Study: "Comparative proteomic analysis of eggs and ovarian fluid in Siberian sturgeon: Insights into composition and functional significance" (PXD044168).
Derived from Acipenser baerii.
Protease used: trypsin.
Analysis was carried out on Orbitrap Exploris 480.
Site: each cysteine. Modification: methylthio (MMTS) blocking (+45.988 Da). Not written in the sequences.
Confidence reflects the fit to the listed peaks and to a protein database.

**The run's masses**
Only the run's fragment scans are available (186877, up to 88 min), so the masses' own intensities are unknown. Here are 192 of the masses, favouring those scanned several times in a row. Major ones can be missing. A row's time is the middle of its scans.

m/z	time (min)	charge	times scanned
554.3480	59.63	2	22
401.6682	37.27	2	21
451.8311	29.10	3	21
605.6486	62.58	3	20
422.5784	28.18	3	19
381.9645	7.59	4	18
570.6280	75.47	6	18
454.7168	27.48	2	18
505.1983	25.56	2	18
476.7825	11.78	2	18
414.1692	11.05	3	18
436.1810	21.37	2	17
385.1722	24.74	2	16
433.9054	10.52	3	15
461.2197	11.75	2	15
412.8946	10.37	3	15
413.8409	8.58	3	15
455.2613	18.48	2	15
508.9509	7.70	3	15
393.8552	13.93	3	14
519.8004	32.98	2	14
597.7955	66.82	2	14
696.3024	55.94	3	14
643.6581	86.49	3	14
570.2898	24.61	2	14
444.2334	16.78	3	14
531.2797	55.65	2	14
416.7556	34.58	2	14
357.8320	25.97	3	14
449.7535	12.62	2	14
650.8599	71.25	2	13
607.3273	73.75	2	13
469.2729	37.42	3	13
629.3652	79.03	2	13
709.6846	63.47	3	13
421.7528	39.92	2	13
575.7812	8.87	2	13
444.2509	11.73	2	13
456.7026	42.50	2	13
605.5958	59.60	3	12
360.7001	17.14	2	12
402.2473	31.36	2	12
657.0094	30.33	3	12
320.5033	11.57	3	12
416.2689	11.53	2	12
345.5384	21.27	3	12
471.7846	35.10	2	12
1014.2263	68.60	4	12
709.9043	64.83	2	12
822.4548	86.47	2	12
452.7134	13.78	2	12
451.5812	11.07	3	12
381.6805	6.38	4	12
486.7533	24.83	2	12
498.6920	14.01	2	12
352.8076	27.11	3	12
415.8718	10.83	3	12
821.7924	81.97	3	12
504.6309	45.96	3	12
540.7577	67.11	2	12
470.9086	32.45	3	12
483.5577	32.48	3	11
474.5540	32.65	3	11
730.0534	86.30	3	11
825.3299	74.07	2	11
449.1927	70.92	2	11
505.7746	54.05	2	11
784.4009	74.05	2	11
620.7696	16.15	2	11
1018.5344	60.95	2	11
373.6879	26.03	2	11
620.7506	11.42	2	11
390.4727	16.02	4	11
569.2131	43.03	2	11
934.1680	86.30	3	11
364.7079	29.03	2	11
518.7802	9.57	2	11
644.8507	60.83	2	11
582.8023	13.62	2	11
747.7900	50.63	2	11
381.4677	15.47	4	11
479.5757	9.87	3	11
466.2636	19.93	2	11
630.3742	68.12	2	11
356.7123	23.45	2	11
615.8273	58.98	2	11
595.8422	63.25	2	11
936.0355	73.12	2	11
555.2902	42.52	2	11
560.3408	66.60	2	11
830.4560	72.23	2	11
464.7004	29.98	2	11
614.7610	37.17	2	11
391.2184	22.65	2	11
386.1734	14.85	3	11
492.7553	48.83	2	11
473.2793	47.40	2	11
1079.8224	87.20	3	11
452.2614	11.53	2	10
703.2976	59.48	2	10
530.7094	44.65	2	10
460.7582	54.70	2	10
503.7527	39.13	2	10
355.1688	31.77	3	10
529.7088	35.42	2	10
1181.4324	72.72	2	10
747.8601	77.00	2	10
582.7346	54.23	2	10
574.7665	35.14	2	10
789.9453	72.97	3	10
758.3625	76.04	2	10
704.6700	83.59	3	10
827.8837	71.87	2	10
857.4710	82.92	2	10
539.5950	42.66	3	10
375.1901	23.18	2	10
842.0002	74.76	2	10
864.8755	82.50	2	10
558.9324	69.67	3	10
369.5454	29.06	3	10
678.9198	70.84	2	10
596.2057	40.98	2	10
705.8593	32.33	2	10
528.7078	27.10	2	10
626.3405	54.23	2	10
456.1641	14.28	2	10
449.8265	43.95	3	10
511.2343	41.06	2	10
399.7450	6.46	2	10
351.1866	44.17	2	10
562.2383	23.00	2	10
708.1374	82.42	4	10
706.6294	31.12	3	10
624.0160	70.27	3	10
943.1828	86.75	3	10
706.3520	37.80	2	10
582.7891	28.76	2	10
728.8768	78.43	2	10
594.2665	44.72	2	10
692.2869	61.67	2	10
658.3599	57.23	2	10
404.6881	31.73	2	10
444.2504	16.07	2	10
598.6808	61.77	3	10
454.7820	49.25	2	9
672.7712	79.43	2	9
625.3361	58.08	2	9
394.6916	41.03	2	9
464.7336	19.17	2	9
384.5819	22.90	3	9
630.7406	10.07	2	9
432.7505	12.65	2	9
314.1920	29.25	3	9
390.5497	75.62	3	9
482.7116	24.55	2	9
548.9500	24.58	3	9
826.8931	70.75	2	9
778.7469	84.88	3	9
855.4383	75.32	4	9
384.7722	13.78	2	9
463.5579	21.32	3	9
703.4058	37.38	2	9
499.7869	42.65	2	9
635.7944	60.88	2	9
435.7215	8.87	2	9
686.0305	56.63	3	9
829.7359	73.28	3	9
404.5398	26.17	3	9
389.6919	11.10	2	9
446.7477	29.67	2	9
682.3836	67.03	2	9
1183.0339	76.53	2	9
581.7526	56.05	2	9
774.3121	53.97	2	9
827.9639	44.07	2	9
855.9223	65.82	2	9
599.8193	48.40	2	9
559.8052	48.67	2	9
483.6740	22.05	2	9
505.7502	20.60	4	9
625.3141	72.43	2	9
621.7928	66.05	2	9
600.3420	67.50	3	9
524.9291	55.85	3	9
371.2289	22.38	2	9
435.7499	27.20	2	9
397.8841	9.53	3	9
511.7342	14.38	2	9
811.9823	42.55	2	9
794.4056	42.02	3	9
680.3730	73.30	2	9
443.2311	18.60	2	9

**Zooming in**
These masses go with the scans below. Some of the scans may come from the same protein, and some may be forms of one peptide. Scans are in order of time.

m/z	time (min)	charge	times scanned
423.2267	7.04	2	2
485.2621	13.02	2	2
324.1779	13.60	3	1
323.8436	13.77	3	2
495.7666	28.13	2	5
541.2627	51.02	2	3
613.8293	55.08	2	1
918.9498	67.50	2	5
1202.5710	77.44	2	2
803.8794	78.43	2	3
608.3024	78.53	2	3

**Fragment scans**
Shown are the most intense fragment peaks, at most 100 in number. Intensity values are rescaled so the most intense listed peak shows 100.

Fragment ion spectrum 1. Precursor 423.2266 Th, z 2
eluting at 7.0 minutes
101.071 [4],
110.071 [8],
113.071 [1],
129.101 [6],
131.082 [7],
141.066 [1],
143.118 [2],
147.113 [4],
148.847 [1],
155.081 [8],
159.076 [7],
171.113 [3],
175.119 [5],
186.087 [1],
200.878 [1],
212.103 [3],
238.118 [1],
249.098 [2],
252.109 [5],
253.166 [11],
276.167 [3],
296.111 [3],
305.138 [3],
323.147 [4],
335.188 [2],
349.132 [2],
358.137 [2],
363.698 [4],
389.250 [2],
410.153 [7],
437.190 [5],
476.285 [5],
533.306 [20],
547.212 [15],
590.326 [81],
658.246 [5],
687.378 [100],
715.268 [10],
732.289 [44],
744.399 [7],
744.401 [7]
Assignment: TGPGGSITR (0.99)
From: Zona pellucida sperm-binding protein 4 (EOD39_20571, A0A444UV31, Acipenser ruthenus)
What each peak is:
687.378	y7
590.326	y6
533.306	y5
155.081	int GP
159.076	b2
744.399	y8
131.082	a2
476.285	y4
175.119	y1
363.698	y8-H2O^2
212.103	int GPG
276.167	y2
389.250	y3
335.188	y7-H2O^2
238.118	b3-H2O
141.066	b2-H2O

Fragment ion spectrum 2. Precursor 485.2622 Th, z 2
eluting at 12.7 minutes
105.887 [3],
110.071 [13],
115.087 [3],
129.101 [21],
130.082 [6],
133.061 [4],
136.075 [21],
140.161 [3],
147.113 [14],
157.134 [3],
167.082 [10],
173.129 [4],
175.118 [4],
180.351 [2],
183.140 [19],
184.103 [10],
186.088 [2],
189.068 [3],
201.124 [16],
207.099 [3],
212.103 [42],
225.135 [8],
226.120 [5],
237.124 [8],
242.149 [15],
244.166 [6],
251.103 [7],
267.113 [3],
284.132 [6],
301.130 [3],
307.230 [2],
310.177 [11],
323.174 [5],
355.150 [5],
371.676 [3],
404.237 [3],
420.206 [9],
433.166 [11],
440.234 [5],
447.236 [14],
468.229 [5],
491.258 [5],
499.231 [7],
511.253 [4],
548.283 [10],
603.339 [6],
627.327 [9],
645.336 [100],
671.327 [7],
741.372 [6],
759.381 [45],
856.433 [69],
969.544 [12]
Assignment: LPNPTHYK (0.99)
From: Zona pellucida sperm-binding protein 4 (EOD39_20571, A0A444UV31, Acipenser ruthenus)
What each peak is:
645.336	y5
856.433	y7
759.381	y6
212.103	int PN
129.101	y1-H2O
136.075	Y immonium
147.113	y1
447.236	y3
110.071	H immonium
310.177	y2
548.283	y4
627.327	y5-H2O
420.206	y7-NH3^2
499.231	int PTHY
741.372	y6-H2O
323.174	y5^2
301.130	int HY

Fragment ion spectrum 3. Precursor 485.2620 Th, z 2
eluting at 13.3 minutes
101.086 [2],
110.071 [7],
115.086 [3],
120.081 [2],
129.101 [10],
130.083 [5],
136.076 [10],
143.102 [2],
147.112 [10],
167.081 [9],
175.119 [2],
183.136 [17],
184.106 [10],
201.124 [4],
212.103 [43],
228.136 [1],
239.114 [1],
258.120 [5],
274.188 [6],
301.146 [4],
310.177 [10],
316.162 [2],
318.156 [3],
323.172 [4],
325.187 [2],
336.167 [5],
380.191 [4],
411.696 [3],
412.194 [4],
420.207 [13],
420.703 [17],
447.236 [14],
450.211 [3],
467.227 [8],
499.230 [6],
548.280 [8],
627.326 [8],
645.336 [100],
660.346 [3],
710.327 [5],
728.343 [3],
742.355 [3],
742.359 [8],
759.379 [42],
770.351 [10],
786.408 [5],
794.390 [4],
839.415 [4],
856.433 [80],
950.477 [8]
The same precursor as scan 2. Recurring here: that scan's y1, y2, y3, y4, y5, y5^2, y6 and y7.
Assignment: LPNPTHYK (0.99)
From: Zona pellucida sperm-binding protein 4 (EOD39_20571, A0A444UV31, Acipenser ruthenus)
What each peak is:
645.336	y5
856.433	y7
212.103	int PN
759.379	y6
447.236	y3
420.207	y7-NH3^2
147.112	y1
129.101	y1-H2O
136.076	Y immonium
310.177	y2
627.326	y5-H2O
548.280	y4
110.071	H immonium
499.230	int PTHY
336.167	int PTH
710.327	int PNPTHY
323.172	y5^2
380.191	y6^2
450.211	int NPTH
660.346	b6
742.355	y6-NH3
318.156	int PTH-H2O
325.187	b3
239.114	int TH

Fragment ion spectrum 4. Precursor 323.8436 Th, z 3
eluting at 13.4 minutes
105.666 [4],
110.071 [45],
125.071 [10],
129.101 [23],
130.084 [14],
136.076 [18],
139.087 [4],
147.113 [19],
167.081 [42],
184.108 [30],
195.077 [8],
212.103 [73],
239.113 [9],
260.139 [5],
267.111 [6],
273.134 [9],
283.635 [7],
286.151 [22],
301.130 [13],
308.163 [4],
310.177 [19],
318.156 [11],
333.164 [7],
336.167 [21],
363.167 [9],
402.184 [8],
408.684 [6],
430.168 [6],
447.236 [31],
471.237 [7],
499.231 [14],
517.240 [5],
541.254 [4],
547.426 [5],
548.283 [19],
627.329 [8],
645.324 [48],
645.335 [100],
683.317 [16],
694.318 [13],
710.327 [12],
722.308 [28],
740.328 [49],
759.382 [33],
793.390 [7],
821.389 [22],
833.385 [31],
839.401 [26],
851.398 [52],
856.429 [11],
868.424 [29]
Same neutral mass as scan 3, at another charge and at about the same time. Shared peaks include that scan's y1, y2, y3, y4, y5, y6 and y7.
Assignment: LPNPTHYK (0.99)
From: Zona pellucida sperm-binding protein 4 (EOD39_20571, A0A444UV31, Acipenser ruthenus)
What each peak is:
645.335	y5
110.071	H immonium
759.382	y6
447.236	y3
839.401	y7-NH3
129.101	y1-H2O
286.151	y7^3
336.167	int PTH
548.283	y4
310.177	y2
147.113	y1
136.076	Y immonium
499.231	int PTHY
130.084	y1-NH3
710.327	int PNPTHY
856.429	y7
318.156	int PTH-H2O
627.329	y5-H2O
308.163	b3-NH3

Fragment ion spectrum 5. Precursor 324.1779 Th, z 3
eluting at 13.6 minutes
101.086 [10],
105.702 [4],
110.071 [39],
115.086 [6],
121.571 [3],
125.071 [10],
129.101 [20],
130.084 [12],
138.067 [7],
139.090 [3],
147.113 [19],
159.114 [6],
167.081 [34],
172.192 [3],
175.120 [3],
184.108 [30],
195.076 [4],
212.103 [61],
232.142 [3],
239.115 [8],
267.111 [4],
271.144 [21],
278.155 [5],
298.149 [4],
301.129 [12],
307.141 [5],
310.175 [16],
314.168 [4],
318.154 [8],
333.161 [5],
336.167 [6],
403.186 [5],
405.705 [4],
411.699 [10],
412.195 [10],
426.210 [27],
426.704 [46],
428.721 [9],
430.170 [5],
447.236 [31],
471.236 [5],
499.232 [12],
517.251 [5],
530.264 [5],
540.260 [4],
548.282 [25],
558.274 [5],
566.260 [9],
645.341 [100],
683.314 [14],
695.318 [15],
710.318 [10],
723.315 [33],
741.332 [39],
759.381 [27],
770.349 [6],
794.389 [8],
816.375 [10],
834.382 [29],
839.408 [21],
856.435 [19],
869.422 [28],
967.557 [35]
Assignment: LPNPTHYK isolated at M+1 (0.99)
From: Zona pellucida sperm-binding protein 4 (EOD39_20571, A0A444UV31, Acipenser ruthenus)
What each peak is:
645.341	y5
110.071	H immonium
447.236	y3
759.381	y6
548.282	y4
839.408	y7-NH3
129.101	y1-H2O
856.435	y7
147.113	y1
310.175	y2
499.232	int PTHY
130.084	y1-NH3
428.721	y7^2
336.167	int PTH
530.264	y4-H2O
314.168	y5-H2O^2

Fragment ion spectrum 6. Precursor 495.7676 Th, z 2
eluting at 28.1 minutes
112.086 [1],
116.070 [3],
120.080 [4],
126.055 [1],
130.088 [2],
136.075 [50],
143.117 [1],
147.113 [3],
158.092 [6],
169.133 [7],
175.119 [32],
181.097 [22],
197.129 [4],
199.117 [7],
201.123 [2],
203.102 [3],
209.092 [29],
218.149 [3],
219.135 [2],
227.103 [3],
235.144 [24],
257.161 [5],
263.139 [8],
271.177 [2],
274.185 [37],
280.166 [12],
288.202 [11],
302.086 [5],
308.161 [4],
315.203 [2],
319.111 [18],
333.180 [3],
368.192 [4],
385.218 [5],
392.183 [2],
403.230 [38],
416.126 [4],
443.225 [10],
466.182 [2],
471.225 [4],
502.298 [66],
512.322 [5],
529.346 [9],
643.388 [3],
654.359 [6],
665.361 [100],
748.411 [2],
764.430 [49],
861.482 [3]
Assignment: EPVYVEVR (0.99)
From: Zona pellucida sperm-binding protein 4 (EOD39_20571, A0A444UV31, Acipenser ruthenus)
What each peak is:
665.361	y5
502.298	y4
136.075	Y immonium
764.430	y6
403.230	y3
274.185	y2
175.119	y1
209.092	b2-H2O
235.144	int VY-CO
263.139	int VY
169.133	int PV-CO
158.092	y1-NH3
257.161	y2-NH3
385.218	y3-H2O
471.225	b4-H2O
197.129	int PV
308.161	b3-H2O
861.482	y7
227.103	b2
392.183	int YVE
112.086	R-NH3 immonium

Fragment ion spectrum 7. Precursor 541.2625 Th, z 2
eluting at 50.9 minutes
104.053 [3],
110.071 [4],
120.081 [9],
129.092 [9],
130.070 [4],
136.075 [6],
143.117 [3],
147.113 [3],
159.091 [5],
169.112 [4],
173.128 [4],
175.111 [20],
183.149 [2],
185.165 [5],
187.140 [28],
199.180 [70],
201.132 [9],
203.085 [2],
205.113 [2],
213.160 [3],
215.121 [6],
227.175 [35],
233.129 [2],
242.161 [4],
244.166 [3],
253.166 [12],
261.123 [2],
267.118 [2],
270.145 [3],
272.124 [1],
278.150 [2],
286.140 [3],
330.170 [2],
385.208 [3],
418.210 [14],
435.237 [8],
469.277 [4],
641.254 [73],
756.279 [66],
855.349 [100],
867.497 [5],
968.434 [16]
Assignment: LLVDGCPYR (0.99)
From: Zona pellucida sperm-binding protein 4 (EOD39_20571, A0A444UV31, Acipenser ruthenus)
What each peak is:
855.349	y7
641.254	y5
199.180	a2
756.279	y6
227.175	b2
968.434	y8
418.210	y3-NH3
435.237	y3
136.075	Y immonium
185.165	int LV-CO
213.160	int LV
385.208	int LVDG
261.123	int PY
233.129	int PY-CO
272.124	int VDG

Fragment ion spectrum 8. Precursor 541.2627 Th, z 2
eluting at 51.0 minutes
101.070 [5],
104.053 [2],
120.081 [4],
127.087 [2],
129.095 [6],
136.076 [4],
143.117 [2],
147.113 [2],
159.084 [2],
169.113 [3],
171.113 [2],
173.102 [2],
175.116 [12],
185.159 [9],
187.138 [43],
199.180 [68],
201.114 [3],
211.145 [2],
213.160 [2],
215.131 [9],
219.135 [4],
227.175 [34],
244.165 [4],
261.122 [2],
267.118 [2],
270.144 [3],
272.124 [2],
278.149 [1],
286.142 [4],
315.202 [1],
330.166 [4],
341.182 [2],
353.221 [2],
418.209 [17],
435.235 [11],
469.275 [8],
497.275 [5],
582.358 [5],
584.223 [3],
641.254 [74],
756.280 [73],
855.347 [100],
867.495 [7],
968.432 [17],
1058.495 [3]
Same precursor as scan 7 and at about the same time. Shared peaks include scan 7's b2, y3, y5, y6, y7 and y8.
Assignment: LLVDGCPYR (0.99)
From: Zona pellucida sperm-binding protein 4 (EOD39_20571, A0A444UV31, Acipenser ruthenus)
What each peak is:
855.347	y7
641.254	y5
756.280	y6
199.180	a2
227.175	b2
418.209	y3-NH3
968.432	y8
175.116	y1
435.235	y3
136.076	Y immonium
213.160	int LV
261.122	int PY
272.124	int VDG

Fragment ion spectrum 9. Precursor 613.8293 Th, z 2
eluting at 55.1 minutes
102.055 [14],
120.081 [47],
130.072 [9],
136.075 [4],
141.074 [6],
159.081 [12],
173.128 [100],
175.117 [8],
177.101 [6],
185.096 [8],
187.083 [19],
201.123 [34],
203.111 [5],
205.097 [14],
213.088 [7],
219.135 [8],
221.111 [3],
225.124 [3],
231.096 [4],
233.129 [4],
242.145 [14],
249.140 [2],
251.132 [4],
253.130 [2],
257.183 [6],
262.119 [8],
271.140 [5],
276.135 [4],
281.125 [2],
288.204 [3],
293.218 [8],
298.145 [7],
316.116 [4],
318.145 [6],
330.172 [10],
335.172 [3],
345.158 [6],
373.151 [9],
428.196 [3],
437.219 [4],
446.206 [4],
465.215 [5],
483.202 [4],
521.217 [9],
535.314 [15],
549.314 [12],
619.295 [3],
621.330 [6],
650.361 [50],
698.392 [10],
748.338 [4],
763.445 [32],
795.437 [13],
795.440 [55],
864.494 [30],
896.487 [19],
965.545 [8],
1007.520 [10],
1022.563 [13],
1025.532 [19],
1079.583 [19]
Assignment: FGGTTITFNIR (0.99)
From: Zona pellucida sperm-binding protein 4 (EOD39_20571, A0A444UV31, Acipenser ruthenus)
What each peak is:
650.361	y5
120.081	F immonium
763.445	y6
864.494	y7
1079.583	y10
205.097	b2
1022.563	y9
549.314	y4
965.545	y8
175.117	y1
262.119	b3
345.158	b4-H2O
177.101	a2
446.206	b5-H2O
288.204	y2

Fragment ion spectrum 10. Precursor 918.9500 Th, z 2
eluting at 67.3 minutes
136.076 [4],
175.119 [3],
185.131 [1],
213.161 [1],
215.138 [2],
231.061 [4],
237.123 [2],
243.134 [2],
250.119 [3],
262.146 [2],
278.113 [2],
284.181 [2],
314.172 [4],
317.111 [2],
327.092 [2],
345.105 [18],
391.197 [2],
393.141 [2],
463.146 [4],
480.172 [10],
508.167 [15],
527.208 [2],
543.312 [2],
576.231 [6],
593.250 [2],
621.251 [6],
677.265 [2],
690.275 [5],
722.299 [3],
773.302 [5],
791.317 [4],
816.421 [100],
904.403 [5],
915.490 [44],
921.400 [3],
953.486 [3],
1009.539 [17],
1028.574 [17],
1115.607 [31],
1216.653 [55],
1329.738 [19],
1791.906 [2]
Assignment: DDNYLTSLVPVDAATSR (0.99)
From: Zona pellucida sperm-binding protein 4 (EOD39_20571, A0A444UV31, Acipenser ruthenus)
What each peak is:
816.421	y8
1216.653	y12
915.490	y9
1115.607	y11
1329.738	y13
345.105	b3
1028.574	y10
508.167	b4
480.172	a4
621.251	b5
904.403	b8-H2O
136.076	Y immonium
231.061	b2
791.317	b7-H2O
722.299	b6
175.119	y1
250.119	int NY-CO
278.113	int NY
393.141	int DNY
327.092	b3-H2O
391.197	int NYL
215.138	int LT
317.111	a3
213.161	int LV

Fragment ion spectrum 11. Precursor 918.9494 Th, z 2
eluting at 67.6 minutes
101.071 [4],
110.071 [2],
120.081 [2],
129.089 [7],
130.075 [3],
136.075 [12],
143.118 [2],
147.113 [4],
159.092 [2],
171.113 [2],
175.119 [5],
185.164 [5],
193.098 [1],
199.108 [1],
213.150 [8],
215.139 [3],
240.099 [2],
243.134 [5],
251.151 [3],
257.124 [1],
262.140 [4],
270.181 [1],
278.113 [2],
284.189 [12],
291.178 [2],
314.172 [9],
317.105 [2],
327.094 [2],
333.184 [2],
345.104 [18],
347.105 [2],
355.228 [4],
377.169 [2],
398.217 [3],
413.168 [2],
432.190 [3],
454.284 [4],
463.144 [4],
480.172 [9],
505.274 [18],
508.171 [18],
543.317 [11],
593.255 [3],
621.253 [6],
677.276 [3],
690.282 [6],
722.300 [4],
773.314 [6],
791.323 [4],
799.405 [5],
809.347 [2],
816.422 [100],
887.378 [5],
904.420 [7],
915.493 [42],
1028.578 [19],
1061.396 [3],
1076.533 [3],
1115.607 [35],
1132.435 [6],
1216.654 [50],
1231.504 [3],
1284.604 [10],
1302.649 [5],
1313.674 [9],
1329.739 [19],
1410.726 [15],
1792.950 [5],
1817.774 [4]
The same precursor as scan 10 and at about the same time. The peaks in common include scan 10's b6, y1, y8, y9, y10, y11, y12 and y13.
Assignment: DDNYLTSLVPVDAATSR (0.99)
From: Zona pellucida sperm-binding protein 4 (EOD39_20571, A0A444UV31, Acipenser ruthenus)
What each peak is:
816.422	y8
1216.654	y12
915.493	y9
1115.607	y11
1028.578	y10
1329.739	y13
508.171	b4
345.104	b3
505.274	y5
136.075	Y immonium
480.172	a4
621.253	b5
175.119	y1
791.323	b7-H2O
722.300	b6
593.255	a5
215.139	int LT
278.113	int NY
327.094	b3-H2O

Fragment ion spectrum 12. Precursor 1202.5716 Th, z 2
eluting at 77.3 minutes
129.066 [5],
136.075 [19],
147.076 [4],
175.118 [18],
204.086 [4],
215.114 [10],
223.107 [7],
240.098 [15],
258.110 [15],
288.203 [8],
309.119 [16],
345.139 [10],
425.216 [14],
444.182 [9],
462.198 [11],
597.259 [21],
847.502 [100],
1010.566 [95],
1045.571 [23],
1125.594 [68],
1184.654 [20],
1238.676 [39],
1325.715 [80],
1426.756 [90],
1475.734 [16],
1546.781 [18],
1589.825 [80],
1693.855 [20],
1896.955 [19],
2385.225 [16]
Assignment: EQSYGSYYTSLDYPVTYVLR (0.99)
From: Zona pellucida sperm-binding protein 4 (EOD39_20571, A0A444UV31, Acipenser ruthenus)
What each peak is:
847.502	y7
1010.566	y8
1426.756	y12
1325.715	y11
1589.825	y13
1125.594	y9
1238.676	y10
136.075	Y immonium
1896.955	y16
175.118	y1
240.098	b2-H2O
258.110	b2
345.139	b3
288.203	y2

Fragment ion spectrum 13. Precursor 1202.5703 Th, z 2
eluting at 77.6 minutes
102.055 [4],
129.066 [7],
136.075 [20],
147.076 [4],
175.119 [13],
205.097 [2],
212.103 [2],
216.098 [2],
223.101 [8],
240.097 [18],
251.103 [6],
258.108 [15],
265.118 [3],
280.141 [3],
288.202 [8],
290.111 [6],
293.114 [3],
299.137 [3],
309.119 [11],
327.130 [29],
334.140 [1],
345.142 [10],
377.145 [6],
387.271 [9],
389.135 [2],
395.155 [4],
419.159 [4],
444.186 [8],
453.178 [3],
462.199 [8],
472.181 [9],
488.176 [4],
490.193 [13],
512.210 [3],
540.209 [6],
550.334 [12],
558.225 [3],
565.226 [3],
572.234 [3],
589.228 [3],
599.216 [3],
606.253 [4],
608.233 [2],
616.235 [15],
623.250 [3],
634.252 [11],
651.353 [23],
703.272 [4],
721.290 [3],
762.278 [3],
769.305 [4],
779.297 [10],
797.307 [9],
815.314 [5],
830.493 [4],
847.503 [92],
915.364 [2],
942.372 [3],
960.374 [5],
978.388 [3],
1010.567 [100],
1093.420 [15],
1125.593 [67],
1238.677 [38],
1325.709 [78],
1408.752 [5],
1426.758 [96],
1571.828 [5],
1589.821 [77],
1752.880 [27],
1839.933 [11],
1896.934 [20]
Same precursor as scan 12 and at about the same time. The peaks in common include scan 12's y7, y8, y9, y10, y11, y12, y13 and y16.
Assignment: EQSYGSYYTSLDYPVTYVLR (0.99)
From: Zona pellucida sperm-binding protein 4 (EOD39_20571, A0A444UV31, Acipenser ruthenus)
What each peak is:
1010.567	y8
1426.758	y12
847.503	y7
1325.709	y11
1589.821	y13
1125.593	y9
1238.677	y10
327.130	b3-H2O
1752.880	y14
1896.934	y16
136.075	Y immonium
240.097	b2-H2O
258.108	b2
175.119	y1
490.193	b4-H2O
550.334	y4
634.252	b6-H2O
345.142	b3
387.271	y3
797.307	b7-H2O
288.202	y2
251.103	int SY
1408.752	y12-H2O
960.374	b8-H2O
815.314	b7
102.055	a1
395.155	int SYGS
565.226	b5
978.388	b8
265.118	int YT
216.098	int QS

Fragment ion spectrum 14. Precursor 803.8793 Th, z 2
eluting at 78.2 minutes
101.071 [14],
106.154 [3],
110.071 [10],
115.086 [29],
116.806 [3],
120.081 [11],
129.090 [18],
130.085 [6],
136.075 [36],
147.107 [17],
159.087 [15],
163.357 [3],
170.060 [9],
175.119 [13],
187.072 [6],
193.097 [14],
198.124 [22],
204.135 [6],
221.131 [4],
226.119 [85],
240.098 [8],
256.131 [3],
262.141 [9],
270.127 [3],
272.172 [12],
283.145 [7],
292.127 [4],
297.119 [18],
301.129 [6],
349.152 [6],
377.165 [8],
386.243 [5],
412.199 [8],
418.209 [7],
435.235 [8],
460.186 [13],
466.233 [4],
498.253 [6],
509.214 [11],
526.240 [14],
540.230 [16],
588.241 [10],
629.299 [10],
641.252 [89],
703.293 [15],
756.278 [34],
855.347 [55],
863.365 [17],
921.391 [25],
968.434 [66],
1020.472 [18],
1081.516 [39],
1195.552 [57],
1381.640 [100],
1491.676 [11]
Compared with scan 8, this peptide measures about 525.23 Da heavier. Shared peaks include that scan's y1, y3, y5, y6, y7 and y8.
Assignment: PQWNLLVDGCPYR (0.99)
From: Zona pellucida sperm-binding protein 4 (EOD39_20571, A0A444UV31, Acipenser ruthenus)
What each peak is:
1381.640	y11
641.252	y5
226.119	b2
968.434	y8
1195.552	y10
855.347	y7
1081.516	y9
136.075	Y immonium
756.278	y6
198.124	a2
101.071	Q immonium
526.240	b4
175.119	y1
509.214	b4-NH3
1491.676	y12-H2O
412.199	b3
435.235	y3
418.209	y3-NH3
301.129	int WN

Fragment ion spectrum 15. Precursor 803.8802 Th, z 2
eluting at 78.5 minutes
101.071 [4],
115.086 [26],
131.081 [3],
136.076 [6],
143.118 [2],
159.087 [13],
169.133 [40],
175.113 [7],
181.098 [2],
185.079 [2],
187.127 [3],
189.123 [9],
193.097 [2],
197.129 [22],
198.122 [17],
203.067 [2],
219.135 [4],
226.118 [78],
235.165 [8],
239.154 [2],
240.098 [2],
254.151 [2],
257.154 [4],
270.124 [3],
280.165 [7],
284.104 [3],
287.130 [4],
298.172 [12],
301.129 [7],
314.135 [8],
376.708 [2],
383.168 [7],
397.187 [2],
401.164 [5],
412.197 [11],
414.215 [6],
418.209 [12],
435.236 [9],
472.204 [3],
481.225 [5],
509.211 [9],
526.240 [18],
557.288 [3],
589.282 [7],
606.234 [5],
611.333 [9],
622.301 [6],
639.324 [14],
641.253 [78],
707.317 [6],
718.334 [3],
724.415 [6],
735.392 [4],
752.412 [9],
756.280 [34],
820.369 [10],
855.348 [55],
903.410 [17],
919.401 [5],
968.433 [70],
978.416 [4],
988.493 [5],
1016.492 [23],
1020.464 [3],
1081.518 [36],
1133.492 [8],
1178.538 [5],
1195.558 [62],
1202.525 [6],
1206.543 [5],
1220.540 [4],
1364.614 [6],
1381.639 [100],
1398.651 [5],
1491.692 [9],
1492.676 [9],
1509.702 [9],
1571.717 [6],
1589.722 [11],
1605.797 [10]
The same precursor as scan 14 and at about the same time. Shared peaks include scan 14's y3, y5, y6, y7, y8, y9, y10 and y11.
Assignment: PQWNLLVDGCPYR (0.99)
From: Zona pellucida sperm-binding protein 4 (EOD39_20571, A0A444UV31, Acipenser ruthenus)
What each peak is:
1381.639	y11
641.253	y5
226.118	b2
968.433	y8
1195.558	y10
855.348	y7
1081.518	y9
756.280	y6
526.240	b4
198.122	a2
639.324	b5
418.209	y3-NH3
412.197	b3
1492.676	y12-NH3
435.236	y3
752.412	b6
1491.692	y12-H2O
1509.702	y12
509.211	b4-NH3
611.333	a5
301.129	int WN
589.282	y10-H2O^2
622.301	b5-NH3
724.415	a6
1364.614	y11-NH3
136.076	Y immonium
414.215	int WNL
1178.538	y10-NH3
101.071	Q immonium

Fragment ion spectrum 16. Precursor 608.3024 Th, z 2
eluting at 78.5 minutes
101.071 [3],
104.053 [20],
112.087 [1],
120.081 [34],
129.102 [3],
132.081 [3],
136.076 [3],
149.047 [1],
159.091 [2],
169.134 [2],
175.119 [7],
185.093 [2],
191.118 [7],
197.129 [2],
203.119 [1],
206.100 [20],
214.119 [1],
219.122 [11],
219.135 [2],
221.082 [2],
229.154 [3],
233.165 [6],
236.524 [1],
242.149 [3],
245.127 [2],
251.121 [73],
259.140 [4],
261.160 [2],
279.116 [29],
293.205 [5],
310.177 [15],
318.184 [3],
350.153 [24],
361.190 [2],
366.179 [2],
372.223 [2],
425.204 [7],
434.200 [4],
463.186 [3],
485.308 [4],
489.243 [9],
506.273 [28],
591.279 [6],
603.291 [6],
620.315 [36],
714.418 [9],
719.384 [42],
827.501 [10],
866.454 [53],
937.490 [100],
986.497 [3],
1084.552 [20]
Assignment: MFAFVNPFSR (0.99)
From: Zona pellucida sperm-binding protein 4 (EOD39_20571, A0A444UV31, Acipenser ruthenus)
What each peak is:
937.490	y8
251.121	a2
866.454	y7
719.384	y6
620.315	y5
120.081	F immonium
279.116	b2
506.273	y4
350.153	b3
104.053	M immonium
1084.552	y9
489.243	y4-NH3
175.119	y1
603.291	y5-NH3
318.184	int AFV
245.127	y2-NH3
366.179	int FAF
361.190	int FVN
112.087	R-NH3 immonium
214.119	int VN

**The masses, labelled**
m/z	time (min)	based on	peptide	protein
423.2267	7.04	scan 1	TGPGGSITR	Zona pellucida sperm-binding protein 4 (A0A444UV31)
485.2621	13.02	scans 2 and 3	LPNPTHYK	Zona pellucida sperm-binding protein 4 (A0A444UV31)
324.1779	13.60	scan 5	LPNPTHYK isolated at M+1	Zona pellucida sperm-binding protein 4 (A0A444UV31)
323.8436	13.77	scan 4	LPNPTHYK	Zona pellucida sperm-binding protein 4 (A0A444UV31)
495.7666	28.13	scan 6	EPVYVEVR	Zona pellucida sperm-binding protein 4 (A0A444UV31)
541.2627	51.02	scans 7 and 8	LLVDGCPYR	Zona pellucida sperm-binding protein 4 (A0A444UV31)
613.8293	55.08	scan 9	FGGTTITFNIR	Zona pellucida sperm-binding protein 4 (A0A444UV31)
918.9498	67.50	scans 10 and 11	DDNYLTSLVPVDAATSR	Zona pellucida sperm-binding protein 4 (A0A444UV31)
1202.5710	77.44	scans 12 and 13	EQSYGSYYTSLDYPVTYVLR	Zona pellucida sperm-binding protein 4 (A0A444UV31)
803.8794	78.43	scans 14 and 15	PQWNLLVDGCPYR	Zona pellucida sperm-binding protein 4 (A0A444UV31)
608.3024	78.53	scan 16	MFAFVNPFSR	Zona pellucida sperm-binding protein 4 (A0A444UV31)

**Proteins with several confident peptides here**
- Scans 1, 2, 3, 4, 5, 6, 7, 8, 9, 10, 11, 12, 13, 14, 15 and 16: 9 peptides of Zona pellucida sperm-binding protein 4 (EOD39_20571, A0A444UV31, Acipenser ruthenus). These scans cover residues 57-67, 110-118, 166-193, 221-258 and 264-273 of its 519 residues.